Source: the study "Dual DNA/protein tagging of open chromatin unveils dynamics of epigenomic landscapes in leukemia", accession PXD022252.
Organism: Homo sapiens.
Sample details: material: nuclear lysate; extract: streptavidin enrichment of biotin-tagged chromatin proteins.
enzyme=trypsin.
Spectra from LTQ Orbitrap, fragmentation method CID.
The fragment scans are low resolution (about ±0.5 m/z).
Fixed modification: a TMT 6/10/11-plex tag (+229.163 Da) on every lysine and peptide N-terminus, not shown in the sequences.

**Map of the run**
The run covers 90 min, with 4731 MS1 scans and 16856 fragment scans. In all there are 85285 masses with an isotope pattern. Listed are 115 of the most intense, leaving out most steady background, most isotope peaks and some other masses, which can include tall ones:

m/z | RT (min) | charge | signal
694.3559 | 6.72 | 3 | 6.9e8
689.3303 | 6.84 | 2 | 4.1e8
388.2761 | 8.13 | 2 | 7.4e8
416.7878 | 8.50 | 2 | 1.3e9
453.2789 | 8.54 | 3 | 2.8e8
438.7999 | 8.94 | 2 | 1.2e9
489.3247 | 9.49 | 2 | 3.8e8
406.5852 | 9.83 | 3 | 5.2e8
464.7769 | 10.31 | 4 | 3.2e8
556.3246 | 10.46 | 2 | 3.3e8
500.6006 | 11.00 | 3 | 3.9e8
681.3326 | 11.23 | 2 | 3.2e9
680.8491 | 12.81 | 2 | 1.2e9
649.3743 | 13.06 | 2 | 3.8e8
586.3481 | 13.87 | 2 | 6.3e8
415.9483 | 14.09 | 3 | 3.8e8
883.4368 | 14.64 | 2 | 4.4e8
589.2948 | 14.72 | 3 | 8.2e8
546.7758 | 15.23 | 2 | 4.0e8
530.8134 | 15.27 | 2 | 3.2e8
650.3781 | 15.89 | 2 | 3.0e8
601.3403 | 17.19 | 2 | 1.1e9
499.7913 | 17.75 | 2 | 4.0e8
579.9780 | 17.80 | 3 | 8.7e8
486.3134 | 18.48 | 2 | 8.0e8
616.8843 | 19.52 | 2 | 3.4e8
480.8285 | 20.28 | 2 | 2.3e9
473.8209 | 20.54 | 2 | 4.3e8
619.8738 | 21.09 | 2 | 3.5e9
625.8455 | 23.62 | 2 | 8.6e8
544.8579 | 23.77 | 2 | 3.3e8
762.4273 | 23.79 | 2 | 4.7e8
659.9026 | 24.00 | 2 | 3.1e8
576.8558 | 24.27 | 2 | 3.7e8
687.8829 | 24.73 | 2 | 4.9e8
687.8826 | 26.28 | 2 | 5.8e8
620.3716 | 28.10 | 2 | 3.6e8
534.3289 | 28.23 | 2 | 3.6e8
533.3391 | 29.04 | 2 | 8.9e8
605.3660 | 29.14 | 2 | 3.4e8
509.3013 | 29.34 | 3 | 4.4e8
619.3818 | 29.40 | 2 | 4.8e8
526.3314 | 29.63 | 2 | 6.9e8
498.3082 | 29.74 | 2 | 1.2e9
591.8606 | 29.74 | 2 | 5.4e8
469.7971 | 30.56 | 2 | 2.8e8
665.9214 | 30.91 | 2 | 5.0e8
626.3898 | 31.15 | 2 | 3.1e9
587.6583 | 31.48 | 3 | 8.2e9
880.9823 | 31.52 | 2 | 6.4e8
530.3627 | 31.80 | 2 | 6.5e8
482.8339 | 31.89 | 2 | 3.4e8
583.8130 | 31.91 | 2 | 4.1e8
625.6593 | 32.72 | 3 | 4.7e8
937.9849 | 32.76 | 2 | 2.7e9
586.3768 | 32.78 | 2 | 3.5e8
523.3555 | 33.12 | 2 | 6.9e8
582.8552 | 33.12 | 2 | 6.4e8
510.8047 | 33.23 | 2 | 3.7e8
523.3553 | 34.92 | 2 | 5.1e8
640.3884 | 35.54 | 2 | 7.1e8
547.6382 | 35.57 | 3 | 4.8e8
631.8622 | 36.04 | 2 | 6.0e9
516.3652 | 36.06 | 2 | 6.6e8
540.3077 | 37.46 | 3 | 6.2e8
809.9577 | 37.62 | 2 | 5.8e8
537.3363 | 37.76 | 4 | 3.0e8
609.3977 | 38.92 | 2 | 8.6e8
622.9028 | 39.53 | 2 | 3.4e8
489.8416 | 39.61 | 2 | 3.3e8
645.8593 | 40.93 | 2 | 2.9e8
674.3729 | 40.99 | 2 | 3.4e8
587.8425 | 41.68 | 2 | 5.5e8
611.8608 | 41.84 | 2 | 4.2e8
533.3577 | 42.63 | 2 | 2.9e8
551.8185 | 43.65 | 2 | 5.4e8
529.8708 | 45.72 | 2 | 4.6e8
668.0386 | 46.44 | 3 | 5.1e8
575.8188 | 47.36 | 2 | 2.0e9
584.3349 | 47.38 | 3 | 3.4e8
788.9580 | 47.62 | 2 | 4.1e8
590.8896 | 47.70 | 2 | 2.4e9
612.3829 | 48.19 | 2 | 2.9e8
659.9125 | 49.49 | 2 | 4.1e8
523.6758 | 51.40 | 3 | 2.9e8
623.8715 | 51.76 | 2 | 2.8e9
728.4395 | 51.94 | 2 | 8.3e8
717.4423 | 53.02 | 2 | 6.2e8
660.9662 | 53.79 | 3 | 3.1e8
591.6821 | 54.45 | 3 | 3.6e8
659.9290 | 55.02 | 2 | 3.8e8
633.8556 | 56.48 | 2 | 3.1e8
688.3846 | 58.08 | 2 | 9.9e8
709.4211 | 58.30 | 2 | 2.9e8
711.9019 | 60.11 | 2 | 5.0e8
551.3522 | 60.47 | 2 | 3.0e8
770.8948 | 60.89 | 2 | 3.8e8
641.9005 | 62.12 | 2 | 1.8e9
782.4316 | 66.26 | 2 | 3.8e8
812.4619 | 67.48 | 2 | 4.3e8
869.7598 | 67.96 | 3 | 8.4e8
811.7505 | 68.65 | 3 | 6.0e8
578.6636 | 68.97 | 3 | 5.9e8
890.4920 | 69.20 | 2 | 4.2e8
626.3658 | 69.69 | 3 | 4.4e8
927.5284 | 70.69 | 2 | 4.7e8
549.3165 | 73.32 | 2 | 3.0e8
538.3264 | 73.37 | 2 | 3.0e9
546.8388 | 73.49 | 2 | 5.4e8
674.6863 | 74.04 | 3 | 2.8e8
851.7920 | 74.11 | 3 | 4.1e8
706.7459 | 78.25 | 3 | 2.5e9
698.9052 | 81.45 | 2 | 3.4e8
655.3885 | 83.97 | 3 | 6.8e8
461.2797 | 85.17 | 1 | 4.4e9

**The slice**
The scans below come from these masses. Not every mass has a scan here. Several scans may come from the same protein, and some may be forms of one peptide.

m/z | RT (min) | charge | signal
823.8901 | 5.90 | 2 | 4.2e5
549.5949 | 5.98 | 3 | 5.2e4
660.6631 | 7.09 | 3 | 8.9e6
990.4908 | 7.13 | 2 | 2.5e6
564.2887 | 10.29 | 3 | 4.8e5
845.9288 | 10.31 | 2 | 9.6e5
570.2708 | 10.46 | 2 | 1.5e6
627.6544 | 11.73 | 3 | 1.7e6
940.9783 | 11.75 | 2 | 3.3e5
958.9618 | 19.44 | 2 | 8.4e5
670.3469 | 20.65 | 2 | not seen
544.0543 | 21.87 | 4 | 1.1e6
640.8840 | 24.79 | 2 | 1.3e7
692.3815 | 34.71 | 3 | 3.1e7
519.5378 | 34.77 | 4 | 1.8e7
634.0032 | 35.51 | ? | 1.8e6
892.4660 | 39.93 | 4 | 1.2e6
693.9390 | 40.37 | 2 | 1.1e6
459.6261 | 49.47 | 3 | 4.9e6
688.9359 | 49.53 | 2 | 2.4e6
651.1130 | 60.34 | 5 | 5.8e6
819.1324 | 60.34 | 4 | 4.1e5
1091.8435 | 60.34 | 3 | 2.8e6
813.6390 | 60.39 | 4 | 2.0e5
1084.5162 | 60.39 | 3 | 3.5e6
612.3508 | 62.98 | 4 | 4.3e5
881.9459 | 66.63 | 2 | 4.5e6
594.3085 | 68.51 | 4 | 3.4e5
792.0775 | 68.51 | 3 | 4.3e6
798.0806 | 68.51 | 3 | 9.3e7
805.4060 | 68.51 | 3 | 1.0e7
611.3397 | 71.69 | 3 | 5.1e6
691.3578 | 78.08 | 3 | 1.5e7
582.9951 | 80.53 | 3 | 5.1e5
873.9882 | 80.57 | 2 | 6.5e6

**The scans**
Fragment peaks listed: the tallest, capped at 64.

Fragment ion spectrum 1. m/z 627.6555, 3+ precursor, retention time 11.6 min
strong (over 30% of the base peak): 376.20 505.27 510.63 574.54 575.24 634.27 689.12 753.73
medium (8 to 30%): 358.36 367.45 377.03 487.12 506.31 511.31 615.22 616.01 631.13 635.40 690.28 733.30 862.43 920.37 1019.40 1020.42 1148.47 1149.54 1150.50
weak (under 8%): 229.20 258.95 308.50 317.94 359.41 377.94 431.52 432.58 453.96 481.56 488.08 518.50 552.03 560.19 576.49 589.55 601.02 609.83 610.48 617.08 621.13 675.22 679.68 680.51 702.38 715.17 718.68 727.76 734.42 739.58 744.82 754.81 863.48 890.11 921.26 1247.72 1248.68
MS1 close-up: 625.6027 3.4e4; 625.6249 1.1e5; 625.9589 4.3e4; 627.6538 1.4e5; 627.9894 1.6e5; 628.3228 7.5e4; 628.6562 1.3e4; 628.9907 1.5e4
Fragment ions: y1 376.20, y2 505.27, y3 634.27, y4 733.30, y4^2+ 367.45, y5 862.43, b3 560.19, b4 631.13, b7 920.37, b8 1019.40, b8^2+ 510.63, b9 1148.47, b9^2+ 575.24, b11^2+ 689.12, b12^2+ 753.73, b10-18^2+ 615.22, y1 isotope 377.03, y2 isotope 506.31, y3 isotope 635.40, y4 isotope 734.42, y5 isotope 863.48, b7 isotope 921.26
ID: QSN(deam)ASSDVEVEEK
Confidence in the match: probable, 85%
Lower-ranked matches: Q(deam)SNASSDVEVEEK (unlikely, 10%)
The peaks do not settle the modification site.
Protein: PC4 and SFRS1-interacting protein (PSIP1, O75475)

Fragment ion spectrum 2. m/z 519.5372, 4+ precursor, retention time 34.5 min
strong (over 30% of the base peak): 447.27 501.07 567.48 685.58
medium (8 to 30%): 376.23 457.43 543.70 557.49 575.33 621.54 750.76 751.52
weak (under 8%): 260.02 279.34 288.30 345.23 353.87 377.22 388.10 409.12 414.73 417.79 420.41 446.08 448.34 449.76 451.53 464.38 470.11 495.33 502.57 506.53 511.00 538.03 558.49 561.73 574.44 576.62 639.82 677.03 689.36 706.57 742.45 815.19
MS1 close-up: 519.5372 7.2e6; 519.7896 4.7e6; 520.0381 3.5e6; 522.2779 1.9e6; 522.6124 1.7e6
Fragment ions: y1 376.23, y2 447.27, y3 575.33, y3^2+ 288.30, y4 706.57, y4^2+ 353.87, b6^2+ 501.07, b7^2+ 557.49, b8^2+ 621.54, b9^2+ 685.58, b10^2+ 750.76, y1 isotope 377.22, y2 isotope 448.34
ID: ERLEQDLQQMQAK
Confidence in the match: confident, 99%
Lower-ranked matches: n/a
Protein: Nucleoprotein TPR (TPR, P12270)

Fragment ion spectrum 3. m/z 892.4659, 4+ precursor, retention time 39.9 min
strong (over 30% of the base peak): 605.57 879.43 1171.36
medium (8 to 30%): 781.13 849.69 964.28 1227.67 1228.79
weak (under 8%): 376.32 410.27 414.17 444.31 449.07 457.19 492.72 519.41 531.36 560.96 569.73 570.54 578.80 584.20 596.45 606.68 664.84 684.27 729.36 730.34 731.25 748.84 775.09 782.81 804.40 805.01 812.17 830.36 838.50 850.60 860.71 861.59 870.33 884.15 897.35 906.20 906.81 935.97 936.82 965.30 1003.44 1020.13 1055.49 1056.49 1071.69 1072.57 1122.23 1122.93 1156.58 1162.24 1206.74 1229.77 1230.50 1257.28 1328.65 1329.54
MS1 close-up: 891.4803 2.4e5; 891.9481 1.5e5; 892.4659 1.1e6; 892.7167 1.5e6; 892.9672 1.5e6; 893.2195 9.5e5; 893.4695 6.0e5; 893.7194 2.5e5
Fragment ions: y13^2+ 964.28, b5 729.36, b10 1156.58, b11 1227.67, b16^2+ 849.69, y17^3+ or y10-98^2+ 781.13, b7-18 or y11^2+ 879.43, b5 isotope 730.34
ID: TLSPTPASATAPTSQGIPTS(ph)DEESTPKK
Confidence in the match: possible, 55%
Lower-ranked matches: TLSPTPASATAPTSQGIPTSDEEST(ph)PKK (unlikely, 20%); TLSPTPASATAPTSQGIPT(ph)SDEESTPKK (unlikely, 10%); TLSPTPASATAPTSQGIPTSDEES(ph)TPKK (unlikely, 5%)
The peaks do not settle the modification site.
Protein: Inner centromere protein (INCENP, Q9NQS7)

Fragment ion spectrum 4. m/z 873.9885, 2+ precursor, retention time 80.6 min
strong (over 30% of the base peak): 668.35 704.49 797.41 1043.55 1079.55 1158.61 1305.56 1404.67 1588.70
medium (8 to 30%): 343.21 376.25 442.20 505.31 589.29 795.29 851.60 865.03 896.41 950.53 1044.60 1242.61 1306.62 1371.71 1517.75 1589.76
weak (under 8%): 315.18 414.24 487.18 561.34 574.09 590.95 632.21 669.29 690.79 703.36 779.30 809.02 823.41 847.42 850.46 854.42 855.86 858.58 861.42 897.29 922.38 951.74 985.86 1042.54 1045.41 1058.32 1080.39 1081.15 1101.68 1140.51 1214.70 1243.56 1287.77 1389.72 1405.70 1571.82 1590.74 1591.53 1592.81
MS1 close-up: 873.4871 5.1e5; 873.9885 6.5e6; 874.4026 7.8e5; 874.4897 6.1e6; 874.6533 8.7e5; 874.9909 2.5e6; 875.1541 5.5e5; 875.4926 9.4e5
Fragment ions: y1 376.25, y2 505.31, y3 668.35, y4 797.41, y5 896.41, y6 1043.55, y7 1158.61, y8 1305.56, y9 1404.67, b1 343.21, b2 442.20, b3 589.29, b4 704.49, b5 851.60, b6 950.53, b7 1079.55, b8 1242.61, b9 1371.71, y4-18 779.30, y7-18 1140.51, a1 315.18, a2 414.24, a3 561.34, a5 823.41, a8 1214.70, prec-18^2+ 865.03, y3 isotope 669.29, y5 isotope 897.29, y6 isotope 1044.60, b7 isotope 1080.39, b8 isotope 1243.56, y8 isotope 1306.62, y9 isotope 1405.70
ID: LVFDFVEYEK
Confidence in the match: confident, 99%
Lower-ranked matches: n/a
Protein: Protein DBF4 homolog A (DBF4, Q9UBU7)

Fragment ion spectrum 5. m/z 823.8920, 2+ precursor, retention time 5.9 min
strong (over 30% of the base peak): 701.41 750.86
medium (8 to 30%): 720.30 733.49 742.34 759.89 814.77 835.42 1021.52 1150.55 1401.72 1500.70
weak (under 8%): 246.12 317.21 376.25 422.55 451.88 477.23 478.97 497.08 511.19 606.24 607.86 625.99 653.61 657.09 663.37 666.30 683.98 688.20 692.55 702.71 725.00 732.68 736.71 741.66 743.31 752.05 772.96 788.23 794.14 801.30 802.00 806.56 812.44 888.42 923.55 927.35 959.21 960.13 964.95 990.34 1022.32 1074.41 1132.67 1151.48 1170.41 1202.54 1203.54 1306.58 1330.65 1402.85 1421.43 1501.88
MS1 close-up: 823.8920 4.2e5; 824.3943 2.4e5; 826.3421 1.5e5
Fragment ions: y2 246.12, y3 317.21, y6 688.20, y10 990.34, b6 801.30, b7 888.42, b10 1202.54, b11 1330.65, b12 1401.72, b13 1500.70, y7-17 742.34, prec-18^2+ 814.77, y7-17 isotope 743.31, b10 isotope 1203.54, b12 isotope 1402.85, b13 isotope 1501.88
ID: PQDSGSSANEQAVQ
Confidence in the match: confident, 99%
Lower-ranked matches: n/a
Protein: Elongin-B (ELOB, Q15370)

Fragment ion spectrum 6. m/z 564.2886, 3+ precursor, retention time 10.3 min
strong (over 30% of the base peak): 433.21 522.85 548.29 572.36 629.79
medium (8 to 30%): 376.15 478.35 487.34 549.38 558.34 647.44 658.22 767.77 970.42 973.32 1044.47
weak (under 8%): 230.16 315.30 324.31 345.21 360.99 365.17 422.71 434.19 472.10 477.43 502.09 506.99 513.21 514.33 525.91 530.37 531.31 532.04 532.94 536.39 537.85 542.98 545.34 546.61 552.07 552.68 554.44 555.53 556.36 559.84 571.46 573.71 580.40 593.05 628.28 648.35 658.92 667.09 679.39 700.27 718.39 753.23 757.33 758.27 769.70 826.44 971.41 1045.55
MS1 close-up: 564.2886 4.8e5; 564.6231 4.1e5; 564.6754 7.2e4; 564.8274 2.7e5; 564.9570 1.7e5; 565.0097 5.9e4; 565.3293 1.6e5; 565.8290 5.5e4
Fragment ions: y1 376.15, y2 433.21, y3 548.29, y4 647.44, y5 718.39, b1 345.21, b4 628.28, b5 757.33, b7 973.32, b7^2+ 487.34, b8 1044.47, b8^2+ 522.85, b9^2+ 572.36, b10^2+ 629.79, b11^2+ 658.22, b7-18^2+ 478.35, prec-18^3+ 558.34, y2 isotope 434.19, y3 isotope 549.38, y4 isotope 648.35, b5 isotope 758.27, b8 isotope 1045.55
ID: DPGEESEAVDGK
Confidence in the match: confident, 99%
Lower-ranked matches: n/a
Protein: Probable E3 ubiquitin-protein ligase HECTD4 (HECTD4, Q9Y4D8)

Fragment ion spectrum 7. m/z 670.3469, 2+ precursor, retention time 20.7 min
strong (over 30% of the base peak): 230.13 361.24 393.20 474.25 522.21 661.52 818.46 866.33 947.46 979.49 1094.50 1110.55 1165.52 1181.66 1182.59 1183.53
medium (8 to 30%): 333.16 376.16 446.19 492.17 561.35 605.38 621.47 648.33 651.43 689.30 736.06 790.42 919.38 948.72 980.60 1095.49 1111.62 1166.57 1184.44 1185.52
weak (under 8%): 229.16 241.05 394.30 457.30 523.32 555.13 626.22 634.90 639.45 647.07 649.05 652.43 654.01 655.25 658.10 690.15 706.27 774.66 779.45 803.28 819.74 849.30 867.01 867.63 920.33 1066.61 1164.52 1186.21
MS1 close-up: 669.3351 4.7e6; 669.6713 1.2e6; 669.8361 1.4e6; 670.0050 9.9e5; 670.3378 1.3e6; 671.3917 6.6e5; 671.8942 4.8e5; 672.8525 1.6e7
Fragment ions: y3 393.20, y4 522.21, y5 651.43, y6 779.45, y7 866.33, y8 979.49, b1 361.24, b2 474.25, b3 561.35, b4 689.30, b5 818.46, b6 947.46, b7 1094.50, b8 1165.52, y2-17 229.16, y3-17 376.16, y7-17 849.30, a1 333.16, a2 446.19, a5 790.42, a7 1066.61, prec-18^2+ 661.52, y3 isotope 394.30, y4 isotope 523.32, y5 isotope 652.43, b4 isotope 690.15, y8 isotope 980.60, b7 isotope 1095.49, b8 isotope 1166.57
ID: MISQEEFAR
Confidence in the match: confident, 99%
Lower-ranked matches: n/a
Protein: Lysophospholipid acyltransferase LPCAT4 (LPCAT4, Q643R3)

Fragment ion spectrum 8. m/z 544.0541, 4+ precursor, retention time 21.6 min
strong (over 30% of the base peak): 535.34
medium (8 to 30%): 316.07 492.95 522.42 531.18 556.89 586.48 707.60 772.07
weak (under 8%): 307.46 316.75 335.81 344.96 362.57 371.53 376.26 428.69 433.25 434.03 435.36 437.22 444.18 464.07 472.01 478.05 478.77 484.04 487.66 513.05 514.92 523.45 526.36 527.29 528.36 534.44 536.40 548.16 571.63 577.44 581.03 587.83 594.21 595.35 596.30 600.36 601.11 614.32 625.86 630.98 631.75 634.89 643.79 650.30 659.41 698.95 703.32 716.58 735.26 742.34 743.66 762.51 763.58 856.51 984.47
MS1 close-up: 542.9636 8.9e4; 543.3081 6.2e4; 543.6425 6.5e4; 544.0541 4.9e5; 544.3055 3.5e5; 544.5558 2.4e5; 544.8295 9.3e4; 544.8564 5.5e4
Fragment ions: y2 433.25, y3 534.44, y4^2+ 316.07, y5^2+ 344.96, y10^2+ 531.18, y11^2+ 595.35, y12^2+ 659.41, y13^2+ 716.58, b3 527.29, b7^2+ 492.95, b8^2+ 556.89, b9^2+ 600.36, b13^2+ 743.66, b14^2+ 772.07, y10-18^2+ 522.42, y11-18^2+ or a4 586.48, y13-18^2+ or b12^2+ 707.60, b3 isotope 528.36
ID: LALSQNQQSSGAAGPTGK
Confidence in the match: confident, 99%
Lower-ranked matches: n/a
Protein: Luc7-like protein 3 (LUC7L3, O95232)

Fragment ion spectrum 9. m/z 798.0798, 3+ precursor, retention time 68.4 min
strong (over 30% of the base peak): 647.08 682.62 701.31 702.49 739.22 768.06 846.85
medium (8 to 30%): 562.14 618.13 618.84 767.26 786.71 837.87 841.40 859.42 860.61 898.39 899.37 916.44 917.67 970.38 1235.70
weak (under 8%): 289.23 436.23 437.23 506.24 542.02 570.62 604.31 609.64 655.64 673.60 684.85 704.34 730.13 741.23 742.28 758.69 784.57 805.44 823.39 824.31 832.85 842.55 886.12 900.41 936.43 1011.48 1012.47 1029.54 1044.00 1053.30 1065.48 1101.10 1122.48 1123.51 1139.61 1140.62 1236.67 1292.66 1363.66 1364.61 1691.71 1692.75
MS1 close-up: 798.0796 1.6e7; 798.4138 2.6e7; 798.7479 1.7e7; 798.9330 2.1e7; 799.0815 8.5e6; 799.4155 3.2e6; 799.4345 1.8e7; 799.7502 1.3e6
Fragment ions: y2 289.23, y3 436.23, y5 604.31, y6 701.31, y8 859.42, y9 916.44, y10 1029.54, b5 704.34, b6 805.44, b7 936.43, b8 1065.48, b9 1122.48, b10 1235.70, b11 1292.66, b11^2+ 647.08, b12 1363.66, b12^2+ 682.62, b13^2+ 739.22, b14^2+ 767.26, b16 1691.71, b16^2+ 846.85, y8-18 841.40, y9-18 898.39, y10-18 1011.48, y12-18 1139.61, b17-18^2+ 886.12, b3 or b9^2+ 562.14, b16-18^2+ or b16-17^2+ 837.87, y3 isotope 437.23, y6 isotope 702.49, y8-18 isotope 842.55, y8 isotope 860.61, b9 isotope 1123.51, y12-18 isotope 1140.62, b10 isotope 1236.67, b12 isotope 1364.61, b16 isotope 1692.75
ID: FGQAATMEGIGAIGGTPPAFNR
Confidence in the match: confident, 99%
Lower-ranked matches: n/a
Protein: Non-POU domain-containing octamer-binding protein (NONO, Q15233)

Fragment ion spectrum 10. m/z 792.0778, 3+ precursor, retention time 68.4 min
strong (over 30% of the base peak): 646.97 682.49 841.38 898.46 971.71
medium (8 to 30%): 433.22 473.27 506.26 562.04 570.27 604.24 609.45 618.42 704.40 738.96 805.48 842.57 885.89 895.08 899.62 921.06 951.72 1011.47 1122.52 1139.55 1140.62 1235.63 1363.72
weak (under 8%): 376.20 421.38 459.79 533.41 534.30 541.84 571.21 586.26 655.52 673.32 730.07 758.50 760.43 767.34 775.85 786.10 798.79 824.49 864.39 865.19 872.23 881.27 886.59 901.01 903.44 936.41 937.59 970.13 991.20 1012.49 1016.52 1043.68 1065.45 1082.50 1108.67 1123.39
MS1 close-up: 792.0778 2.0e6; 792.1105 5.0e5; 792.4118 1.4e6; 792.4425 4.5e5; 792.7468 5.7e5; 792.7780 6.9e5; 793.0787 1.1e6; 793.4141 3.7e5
Relative to scan 9, this peptide measures about 18.01 Da lighter. The peaks in common include scan 9's b8, b9, b10, b11^2+, b12, b12^2+, b13^2+ and y5. Moved by the same mass: that scan's y8 to 841.38, y9 to 898.46, y10 to 1011.47.
Fragment ions: y5 604.24, y8 841.38, y8^2+ 421.38, y9 898.46, y10 1011.47, y10^2+ 506.26, y11 1082.50, y11^2+ 541.84, y12 1139.55, y12^2+ 570.27, y14^2+ 655.52, b5 704.40, b6 805.48, b7 936.41, b8 1065.45, b9 1122.52, b10 1235.63, b11^2+ 646.97, b12 1363.72, b12^2+ 682.49, b13^2+ 738.96, b17^2+ 885.89, b19^2+ 970.13, b20^2+ 1043.68, y5-18 586.26, b12-18^2+ 673.32, b14-18^2+ 758.50, y8 isotope 842.57, y9 isotope 899.62, b7 isotope 937.59, y10 isotope 1012.49, b9 isotope 1123.39, y12 isotope 1140.62
ID: FGQAATMEGIGAIGGT(-h2o)PPAFNR
Confidence in the match: probable, 85%
Lower-ranked matches: n/a
Protein: Non-POU domain-containing octamer-binding protein (NONO, Q15233)

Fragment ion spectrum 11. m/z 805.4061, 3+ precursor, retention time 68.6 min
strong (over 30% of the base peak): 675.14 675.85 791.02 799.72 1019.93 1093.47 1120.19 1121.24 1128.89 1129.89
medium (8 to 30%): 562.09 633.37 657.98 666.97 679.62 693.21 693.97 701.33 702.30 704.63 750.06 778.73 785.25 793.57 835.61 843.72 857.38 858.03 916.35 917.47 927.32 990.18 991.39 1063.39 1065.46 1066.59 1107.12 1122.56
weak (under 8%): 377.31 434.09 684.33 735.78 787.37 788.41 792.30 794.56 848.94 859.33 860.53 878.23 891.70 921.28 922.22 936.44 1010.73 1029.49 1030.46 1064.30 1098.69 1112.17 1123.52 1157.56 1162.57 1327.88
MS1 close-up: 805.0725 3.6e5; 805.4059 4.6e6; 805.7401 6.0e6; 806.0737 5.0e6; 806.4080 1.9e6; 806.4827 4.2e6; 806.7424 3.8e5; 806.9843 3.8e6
Fragment ions: -
ID: unassigned

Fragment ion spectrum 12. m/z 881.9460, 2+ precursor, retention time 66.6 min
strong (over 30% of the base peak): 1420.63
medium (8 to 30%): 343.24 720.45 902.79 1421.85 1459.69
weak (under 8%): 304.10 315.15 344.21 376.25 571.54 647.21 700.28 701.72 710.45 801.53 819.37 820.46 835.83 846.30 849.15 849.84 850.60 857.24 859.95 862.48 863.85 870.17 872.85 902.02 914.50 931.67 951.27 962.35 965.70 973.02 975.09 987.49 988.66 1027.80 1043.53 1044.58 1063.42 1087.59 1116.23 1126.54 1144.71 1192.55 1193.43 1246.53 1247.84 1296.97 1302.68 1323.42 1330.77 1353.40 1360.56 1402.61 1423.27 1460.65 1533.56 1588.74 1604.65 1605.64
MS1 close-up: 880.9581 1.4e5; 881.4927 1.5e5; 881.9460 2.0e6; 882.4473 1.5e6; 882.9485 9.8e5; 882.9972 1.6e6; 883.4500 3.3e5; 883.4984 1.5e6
Fragment ions: y2 304.10, y5 720.45, y7 962.35, y8 1063.42, y9 1192.55, y11 1420.63, b1 343.24, b4 700.28, b6 914.50, b7 1043.53, b8 1144.71, b10 1459.69, b11 1588.74, a1 315.15, prec-18^2+ 872.85, b7 isotope 1044.58, y9 isotope 1193.43, b10 isotope 1460.65
ID: IPMETLETWEER
Confidence in the match: confident, 99%
Lower-ranked matches: n/a
Protein: R3H domain-containing protein 4 (R3HDM4, Q96D70)

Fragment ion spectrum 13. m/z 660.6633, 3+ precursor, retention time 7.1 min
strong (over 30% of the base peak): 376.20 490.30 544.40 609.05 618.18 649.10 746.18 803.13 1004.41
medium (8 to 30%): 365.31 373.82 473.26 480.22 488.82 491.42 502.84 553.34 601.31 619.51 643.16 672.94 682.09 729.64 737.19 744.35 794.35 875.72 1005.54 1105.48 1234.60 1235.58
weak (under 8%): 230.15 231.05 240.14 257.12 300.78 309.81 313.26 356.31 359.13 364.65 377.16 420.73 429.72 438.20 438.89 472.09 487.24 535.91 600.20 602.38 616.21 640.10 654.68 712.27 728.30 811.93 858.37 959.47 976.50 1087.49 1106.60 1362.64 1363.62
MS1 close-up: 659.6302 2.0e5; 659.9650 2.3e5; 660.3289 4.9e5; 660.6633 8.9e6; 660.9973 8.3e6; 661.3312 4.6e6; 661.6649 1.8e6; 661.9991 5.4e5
Fragment ions: y1 376.20, y2 490.30, y3^2+ 309.81, y4^2+ 373.82, y6 976.50, y6^2+ 488.82, y11^2+ 811.93, b2 487.24, b3 616.21, b4 744.35, b6 1004.41, b6^2+ 502.84, b8 1234.60, b9 1362.64, b9^2+ 682.09, b11^2+ 803.13, y1-17 359.13, y2-17 473.26, y3-17 601.31, y6-17 959.47, b8-18^2+ 609.05, b9-18^2+ 672.94, y6-17^2+ or y6-18^2+ 480.22, b7-18^2+ or y7-18^2+ 544.40, y7^2+ or b7^2+ 553.34, y3 or b8^2+ 618.18, b10^2+ or y4 746.18, b11-18^2+ or b11-17^2+ 794.35, y5 or b5 875.72, b7 or y7 1105.48, y1 isotope 377.16, y2 isotope 491.42, y3-17 isotope 602.38, b6 isotope 1005.54, b8 isotope 1235.58, b9 isotope 1363.62
ID: QEEQMETEQQNK
Confidence in the match: confident, 98%
Lower-ranked matches: n/a
Protein: PC4 and SFRS1-interacting protein (PSIP1, O75475)

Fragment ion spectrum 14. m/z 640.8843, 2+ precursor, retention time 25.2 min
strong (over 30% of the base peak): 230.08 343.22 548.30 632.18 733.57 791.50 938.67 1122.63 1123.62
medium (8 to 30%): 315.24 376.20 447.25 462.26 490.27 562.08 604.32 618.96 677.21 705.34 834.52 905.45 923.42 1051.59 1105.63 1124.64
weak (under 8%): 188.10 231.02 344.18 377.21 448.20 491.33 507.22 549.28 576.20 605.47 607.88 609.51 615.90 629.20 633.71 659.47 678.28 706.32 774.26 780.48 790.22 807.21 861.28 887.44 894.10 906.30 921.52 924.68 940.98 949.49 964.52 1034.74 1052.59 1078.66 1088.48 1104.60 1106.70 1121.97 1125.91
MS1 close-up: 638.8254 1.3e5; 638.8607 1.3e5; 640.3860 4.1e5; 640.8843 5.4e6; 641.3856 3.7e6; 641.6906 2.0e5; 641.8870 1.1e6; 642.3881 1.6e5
Fragment ions: y1 376.20, y2 447.25, y3 548.30, y4 677.21, y5 791.50, y6 938.67, b1 343.22, b2 490.27, b3 604.32, b5 834.52, b6 905.45, y4-18 659.47, b6-18 887.44, a1 315.24, a2 462.26, a3 576.20, a4 705.34, prec-18^2+ 632.18, y1 isotope 377.21, y2 isotope 448.20, b2 isotope 491.33, y3 isotope 549.28, b3 isotope 605.47, y4 isotope 678.28, b6 isotope 906.30
ID: LFNETAK
Confidence in the match: confident, 99%
Lower-ranked matches: n/a
Protein: Small kinetochore-associated protein (KNSTRN, Q9Y448)

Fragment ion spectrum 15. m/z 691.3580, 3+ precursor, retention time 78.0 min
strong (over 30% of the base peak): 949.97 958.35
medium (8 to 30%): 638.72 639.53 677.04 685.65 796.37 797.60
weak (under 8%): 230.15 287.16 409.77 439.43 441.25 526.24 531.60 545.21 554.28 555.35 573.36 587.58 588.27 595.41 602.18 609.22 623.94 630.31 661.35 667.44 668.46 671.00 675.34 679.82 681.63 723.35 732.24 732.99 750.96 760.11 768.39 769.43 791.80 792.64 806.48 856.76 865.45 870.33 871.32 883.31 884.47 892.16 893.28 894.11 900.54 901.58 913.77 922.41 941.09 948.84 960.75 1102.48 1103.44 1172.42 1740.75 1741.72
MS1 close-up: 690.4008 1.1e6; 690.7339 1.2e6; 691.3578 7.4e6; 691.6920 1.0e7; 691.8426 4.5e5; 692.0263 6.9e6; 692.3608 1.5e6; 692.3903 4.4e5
Fragment ions: -
ID: not identified

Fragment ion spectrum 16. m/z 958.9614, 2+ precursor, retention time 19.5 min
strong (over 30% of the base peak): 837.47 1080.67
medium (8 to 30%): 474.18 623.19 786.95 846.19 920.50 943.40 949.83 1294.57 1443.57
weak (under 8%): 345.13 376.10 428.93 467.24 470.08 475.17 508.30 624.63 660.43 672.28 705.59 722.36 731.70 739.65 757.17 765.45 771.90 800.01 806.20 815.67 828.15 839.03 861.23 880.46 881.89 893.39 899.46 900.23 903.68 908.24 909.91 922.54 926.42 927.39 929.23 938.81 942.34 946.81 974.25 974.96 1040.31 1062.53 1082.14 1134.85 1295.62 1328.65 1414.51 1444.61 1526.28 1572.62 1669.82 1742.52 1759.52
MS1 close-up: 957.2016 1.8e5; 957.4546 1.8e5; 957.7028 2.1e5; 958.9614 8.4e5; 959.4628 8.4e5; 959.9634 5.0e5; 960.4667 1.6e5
Fragment ions: y4 474.18, y6 660.43, y8 846.19, y9 943.40, y10 1080.67, y12 1294.57, y14 1572.62, y14^2+ 786.95, b1 345.13, b2 508.30, b3 623.19, b4 722.36, b5 837.47, b6 974.25, b10 1328.65, b11 1443.57, y9-17 926.42, y10-18 1062.53, prec-18^2+ 949.83, y4 isotope 475.17, y12 isotope 1295.62, b11 isotope 1444.61
ID: DYDVDHPGEADSVLR
Confidence in the match: confident, 99%
Lower-ranked matches: n/a
Protein: SURP and G-patch domain-containing protein 2 (SUGP2, Q8IX01)

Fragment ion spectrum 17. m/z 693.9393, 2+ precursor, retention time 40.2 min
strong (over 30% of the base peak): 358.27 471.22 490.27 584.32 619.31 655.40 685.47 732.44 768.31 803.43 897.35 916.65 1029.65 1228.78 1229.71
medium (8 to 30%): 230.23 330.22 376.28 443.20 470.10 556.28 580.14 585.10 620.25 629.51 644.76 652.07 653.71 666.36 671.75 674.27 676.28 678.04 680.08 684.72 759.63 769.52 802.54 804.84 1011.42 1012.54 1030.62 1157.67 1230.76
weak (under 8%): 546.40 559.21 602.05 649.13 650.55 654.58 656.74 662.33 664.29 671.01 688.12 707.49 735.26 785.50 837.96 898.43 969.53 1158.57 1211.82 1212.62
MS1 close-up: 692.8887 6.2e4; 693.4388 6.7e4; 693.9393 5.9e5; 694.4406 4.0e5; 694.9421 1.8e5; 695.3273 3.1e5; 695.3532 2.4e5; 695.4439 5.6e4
Fragment ions: y1 376.28, y2 490.27, y3 619.31, y4 732.44, y5 803.43, y6 916.65, y7 1029.65, b1 358.27, b2 471.22, b3 584.32, b4 655.40, b7 1011.42, y5-18 785.50, y7-17 1012.54, a1 330.22, a2 443.20, a3 556.28, prec-18^2+ 684.72, y3 isotope 620.25, y7 isotope 1030.62
ID: QLIALENK
Confidence in the match: confident, 99%
Lower-ranked matches: n/a
Protein: Serine/threonine-protein kinase TAO3 (TAOK3, Q9H2K8)

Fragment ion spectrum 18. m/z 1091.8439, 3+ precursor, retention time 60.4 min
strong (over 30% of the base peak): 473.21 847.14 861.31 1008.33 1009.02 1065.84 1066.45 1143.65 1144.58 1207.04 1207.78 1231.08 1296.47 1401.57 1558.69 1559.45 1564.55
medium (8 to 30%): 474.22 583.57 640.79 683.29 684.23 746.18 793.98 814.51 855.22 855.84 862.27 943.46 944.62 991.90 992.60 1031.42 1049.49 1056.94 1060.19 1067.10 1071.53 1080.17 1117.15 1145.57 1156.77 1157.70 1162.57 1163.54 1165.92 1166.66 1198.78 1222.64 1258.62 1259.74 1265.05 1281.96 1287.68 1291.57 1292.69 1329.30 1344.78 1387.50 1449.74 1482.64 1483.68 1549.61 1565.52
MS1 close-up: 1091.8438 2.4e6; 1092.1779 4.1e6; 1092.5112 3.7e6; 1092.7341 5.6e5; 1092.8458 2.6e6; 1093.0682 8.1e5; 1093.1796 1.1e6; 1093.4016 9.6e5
Fragment ions: y2 473.21, y4 683.29, y5 814.51, y6 943.46, y8 1143.65, y9 1258.62, y11 1482.64, y13^2+ 855.84, y16^2+ 991.90, y20^2+ 1207.04, y21^2+ 1265.05, y22^2+ 1329.30, b4 746.18, b5 861.31, b7 1049.49, b8 1162.57, b9 1291.57, b12 1564.55, b13^2+ 847.14, b16^2+ 1008.33, b17^2+ 1065.84, b19^2+ 1165.92, b21^2+ 1296.47, b22^2+ 1344.78, b23^2+ 1401.57, b7-18 1031.42, y17^2+ or b17-18^2+ 1056.94, y2 isotope 474.22, b5 isotope 862.27, y6 isotope 944.62, y8 isotope 1144.58, y9 isotope 1259.74, b9 isotope 1292.69, y11 isotope 1483.68, b12 isotope 1565.52
ID: EEEEDSTIEASDQVSDDTVEMPLPK + a sodium ion in place of a proton (+21.982 Da) (site open)
Confidence in the match: probable, 90%
Lower-ranked matches: n/a
Protein: Nucleoprotein TPR (TPR, P12270)

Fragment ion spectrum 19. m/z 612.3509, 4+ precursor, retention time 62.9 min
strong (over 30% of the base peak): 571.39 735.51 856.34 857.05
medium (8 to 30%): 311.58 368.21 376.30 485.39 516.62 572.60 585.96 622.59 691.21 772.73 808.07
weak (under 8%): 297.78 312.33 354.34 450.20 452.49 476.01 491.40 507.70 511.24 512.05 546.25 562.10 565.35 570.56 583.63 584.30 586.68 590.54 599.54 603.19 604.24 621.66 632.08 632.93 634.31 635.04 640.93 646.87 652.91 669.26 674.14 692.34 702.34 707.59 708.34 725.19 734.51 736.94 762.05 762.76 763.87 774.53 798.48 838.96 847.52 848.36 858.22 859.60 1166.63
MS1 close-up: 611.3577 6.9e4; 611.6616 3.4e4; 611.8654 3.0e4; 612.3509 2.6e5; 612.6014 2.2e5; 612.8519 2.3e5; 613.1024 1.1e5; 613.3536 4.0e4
Fragment ions: y1 376.30, y2 491.40, y9 1166.63, y10^2+ 634.31, y12^2+ 772.73, y13^2+ 808.07, y14^2+ 856.34, y14^3+ 571.39, b3 485.39, b4 622.59, b4^2+ 311.58, b5 735.51, b5^2+ 368.21, b9^2+ 590.54, b10^2+ 640.93, b12^2+ 725.19, b13^2+ 774.53, b15^3+ 585.96, b18^3+ 691.21
ID: LAAHLPAEFTPAVHASLDK
Confidence in the match: confident, 99%
Lower-ranked matches: n/a
Protein: Hemoglobin subunit alpha (HBA1, P69905) (or a close relative)

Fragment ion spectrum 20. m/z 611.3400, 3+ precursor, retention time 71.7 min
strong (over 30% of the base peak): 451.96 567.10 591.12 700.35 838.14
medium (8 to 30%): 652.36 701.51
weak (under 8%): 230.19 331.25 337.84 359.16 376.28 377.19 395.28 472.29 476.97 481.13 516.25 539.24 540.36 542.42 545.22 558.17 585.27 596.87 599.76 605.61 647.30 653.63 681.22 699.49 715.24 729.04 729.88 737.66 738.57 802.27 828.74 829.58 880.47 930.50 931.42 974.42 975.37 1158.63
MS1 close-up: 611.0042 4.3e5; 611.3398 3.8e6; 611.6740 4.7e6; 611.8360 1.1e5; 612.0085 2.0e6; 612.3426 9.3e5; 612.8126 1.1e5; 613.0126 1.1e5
Fragment ions: y1 376.28, y2 539.24, y3 652.36, y5^2+ 451.96, y7^2+ 567.10, y10^2+ 737.66, b2 472.29, b3 585.27, b4 700.35, b6 930.50, b8^2+ 591.12, prec-18^3+ 605.61, y1 isotope 377.19, y2 isotope 540.36, b4 isotope 701.51, b6 isotope 931.42
ID: ELLDTELDLYK + a sodium ion in place of a proton (+21.982 Da) (site open)
Confidence in the match: probable, 90%
Lower-ranked matches: n/a
Protein: RNA-binding protein 26 (RBM26, Q5T8P6)

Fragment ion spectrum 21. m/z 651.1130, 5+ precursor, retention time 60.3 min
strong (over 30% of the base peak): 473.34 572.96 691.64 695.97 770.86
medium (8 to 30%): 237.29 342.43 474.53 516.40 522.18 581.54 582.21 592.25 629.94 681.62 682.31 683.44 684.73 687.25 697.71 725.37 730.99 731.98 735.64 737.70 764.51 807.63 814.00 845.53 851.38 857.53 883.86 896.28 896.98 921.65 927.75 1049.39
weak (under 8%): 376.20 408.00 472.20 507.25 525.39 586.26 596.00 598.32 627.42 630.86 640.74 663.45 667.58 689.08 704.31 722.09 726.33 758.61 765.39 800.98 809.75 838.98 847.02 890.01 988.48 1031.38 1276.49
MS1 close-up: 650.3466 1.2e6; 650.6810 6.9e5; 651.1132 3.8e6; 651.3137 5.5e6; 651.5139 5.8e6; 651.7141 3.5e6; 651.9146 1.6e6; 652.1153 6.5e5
Against scan 18, this peptide measures about 21.98 Da lighter. Shared peaks include that scan's b7, b13^2+, y2 and y4.
Fragment ions: y1 376.20, y2 473.34, y2^2+ 237.29, y3 586.26, y4 683.44, y4^2+ 342.43, y5^2+ 408.00, y6^2+ 472.20, y9^2+ 629.94, y11^2+ 730.99, b7 1049.39, b11^2+ 725.37, b13^2+ 847.02, b14^2+ 896.28, b7-18 1031.38, b16-18^2+ 988.48, y2 isotope 474.53
ID: EEEEDSTIEASDQVSDDTVEMPLPK
Confidence in the match: probable, 90%
Lower-ranked matches: n/a
Protein: Nucleoprotein TPR (TPR, P12270)

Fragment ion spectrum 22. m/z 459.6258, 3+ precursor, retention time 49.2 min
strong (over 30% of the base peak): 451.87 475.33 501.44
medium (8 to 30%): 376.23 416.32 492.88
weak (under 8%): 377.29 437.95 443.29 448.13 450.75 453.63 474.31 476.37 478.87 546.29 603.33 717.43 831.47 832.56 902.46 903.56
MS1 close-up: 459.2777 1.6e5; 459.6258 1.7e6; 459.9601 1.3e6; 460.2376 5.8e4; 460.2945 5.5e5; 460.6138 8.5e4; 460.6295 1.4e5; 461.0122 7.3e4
Fragment ions: y1 376.23, y2 475.33, y3 546.29, b3 603.33, b4 717.43, b5 831.47, b5^2+ 416.32, b6 902.46, b6^2+ 451.87, b7^2+ 501.44, prec-18^3+ 453.63, y1 isotope 377.29, y2 isotope 476.37, b5 isotope 832.56, b6 isotope 903.56
ID: ILFNNAVK
Confidence in the match: confident, 99%
Lower-ranked matches: n/a
Protein: Asparagine synthetase [glutamine-hydrolyzing] (ASNS, P08243)

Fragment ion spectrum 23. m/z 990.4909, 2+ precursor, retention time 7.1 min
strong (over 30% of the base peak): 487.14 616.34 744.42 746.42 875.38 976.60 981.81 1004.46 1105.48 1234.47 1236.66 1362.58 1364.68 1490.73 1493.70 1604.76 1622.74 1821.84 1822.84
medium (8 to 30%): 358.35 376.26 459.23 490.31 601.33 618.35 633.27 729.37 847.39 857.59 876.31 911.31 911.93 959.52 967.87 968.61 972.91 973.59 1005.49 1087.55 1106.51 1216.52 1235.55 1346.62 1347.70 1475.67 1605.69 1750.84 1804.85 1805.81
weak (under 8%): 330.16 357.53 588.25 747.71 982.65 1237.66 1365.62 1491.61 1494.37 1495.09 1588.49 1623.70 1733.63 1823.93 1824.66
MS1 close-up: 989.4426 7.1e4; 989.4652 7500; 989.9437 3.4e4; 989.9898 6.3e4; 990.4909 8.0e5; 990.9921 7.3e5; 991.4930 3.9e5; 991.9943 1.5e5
The same neutral mass as scan 13, at another charge and at about the same time. The peaks in common include that scan's b3, b4, b6, b8, b9, y1, y2 and y6.
Fragment ions: y1 376.26, y2 490.31, y3 618.35, y4 746.42, y6 976.60, y8 1236.66, y9 1364.68, y10 1493.70, y11 1622.74, b2 487.14, b3 616.34, b4 744.42, b6 1004.46, b8 1234.47, b9 1362.58, b10 1490.73, b11 1604.76, y3-17 601.33, y4-17 729.37, y6-17 959.52, y9-18 1346.62, y9-17 1347.70, y10-18 1475.67, b8-18 1216.52, a1 330.16, a2 459.23, a3 588.25, a5 847.39, b1 or y1-18 358.35, b5 or y5 875.38, y7-18 or b7-18 1087.55, y7 or b7 1105.48, prec-18^2+ 981.81, b6 isotope 1005.49, b8 isotope 1235.55, y8 isotope 1237.66, y9 isotope 1365.62, b10 isotope 1491.61, y11 isotope 1623.70
ID: QEEQMETEQQNK
Confidence in the match: confident, 99%
Lower-ranked matches: n/a
Protein: PC4 and SFRS1-interacting protein (PSIP1, O75475)

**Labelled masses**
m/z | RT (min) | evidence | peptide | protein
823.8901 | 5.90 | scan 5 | PQDSGSSANEQAVQ | ELOB
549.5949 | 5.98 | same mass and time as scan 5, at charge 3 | PQDSGSSANEQAVQ | ELOB
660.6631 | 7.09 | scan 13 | QEEQMETEQQNK | PSIP1
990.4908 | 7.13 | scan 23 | QEEQMETEQQNK | PSIP1
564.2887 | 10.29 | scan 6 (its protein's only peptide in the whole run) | DPGEESEAVDGK | HECTD4 (rests on one peptide)
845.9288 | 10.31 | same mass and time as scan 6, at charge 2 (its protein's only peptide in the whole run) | DPGEESEAVDGK | HECTD4 (rests on one peptide)
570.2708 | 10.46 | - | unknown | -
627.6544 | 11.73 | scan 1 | QSN(deam)ASSDVEVEEK (site uncertain) | PSIP1
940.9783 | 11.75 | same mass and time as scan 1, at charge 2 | QSN(deam)ASSDVEVEEK (site uncertain) | PSIP1
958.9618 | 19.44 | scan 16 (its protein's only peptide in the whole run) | DYDVDHPGEADSVLR | SUGP2 (rests on one peptide)
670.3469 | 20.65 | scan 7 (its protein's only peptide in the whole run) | MISQEEFAR | LPCAT4 (rests on one peptide)
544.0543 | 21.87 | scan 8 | LALSQNQQSSGAAGPTGK | LUC7L3
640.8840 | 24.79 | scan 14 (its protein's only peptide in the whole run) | LFNETAK | KNSTRN (rests on one peptide)
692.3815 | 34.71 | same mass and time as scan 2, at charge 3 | ERLEQDLQQMQAK | TPR
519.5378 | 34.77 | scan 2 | ERLEQDLQQMQAK | TPR
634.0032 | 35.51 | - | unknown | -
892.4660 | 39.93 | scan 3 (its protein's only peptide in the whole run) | TLSPTPASATAPTSQGIPTS(ph)DEESTPKK (site uncertain) | INCENP (rests on one peptide)
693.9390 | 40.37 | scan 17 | QLIALENK | TAOK3
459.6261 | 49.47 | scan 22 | ILFNNAVK | ASNS
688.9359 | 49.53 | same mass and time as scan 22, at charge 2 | ILFNNAVK | ASNS
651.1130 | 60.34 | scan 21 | EEEEDSTIEASDQVSDDTVEMPLPK | TPR
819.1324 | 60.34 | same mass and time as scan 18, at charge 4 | EEEEDSTIEASDQVSDDTVEMPLPK, carrying a sodium ion in place of a proton (+21.982 Da) at an undetermined site | TPR
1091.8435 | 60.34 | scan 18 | EEEEDSTIEASDQVSDDTVEMPLPK + a sodium ion in place of a proton (+21.982 Da) (site open) | TPR
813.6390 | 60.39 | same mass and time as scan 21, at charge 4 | EEEEDSTIEASDQVSDDTVEMPLPK | TPR
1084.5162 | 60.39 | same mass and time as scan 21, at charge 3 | EEEEDSTIEASDQVSDDTVEMPLPK | TPR
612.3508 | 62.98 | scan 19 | LAAHLPAEFTPAVHASLDK | HBA1 (or a close relative)
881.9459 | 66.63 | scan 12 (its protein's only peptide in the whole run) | IPMETLETWEER | R3HDM4 (rests on one peptide)
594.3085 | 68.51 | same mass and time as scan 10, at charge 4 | FGQAATMEGIGAIGGT(-h2o)PPAFNR | NONO
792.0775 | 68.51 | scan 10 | FGQAATMEGIGAIGGT(-h2o)PPAFNR | NONO
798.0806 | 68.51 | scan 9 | FGQAATMEGIGAIGGTPPAFNR | NONO
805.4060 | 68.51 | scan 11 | unknown | -
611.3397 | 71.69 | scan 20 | ELLDTELDLYK, carrying a sodium ion in place of a proton (+21.982 Da) at an undetermined site | RBM26
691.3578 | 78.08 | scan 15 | unknown | -
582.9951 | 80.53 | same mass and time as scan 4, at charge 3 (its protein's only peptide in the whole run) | LVFDFVEYEK | DBF4 (rests on one peptide)
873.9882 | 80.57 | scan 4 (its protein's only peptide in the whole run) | LVFDFVEYEK | DBF4 (rests on one peptide)

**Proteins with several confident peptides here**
- Scans 1, 13 and 23: 2 peptides of PC4 and SFRS1-interacting protein (PSIP1, O75475). These scans cover residues 101-113 and 318-329 of its 530 residues.
- Scans 2, 18 and 21: 2 peptides of Nucleoprotein TPR (TPR, P12270). These scans cover residues 1284-1296 and 1833-1857 of its 2363 residues.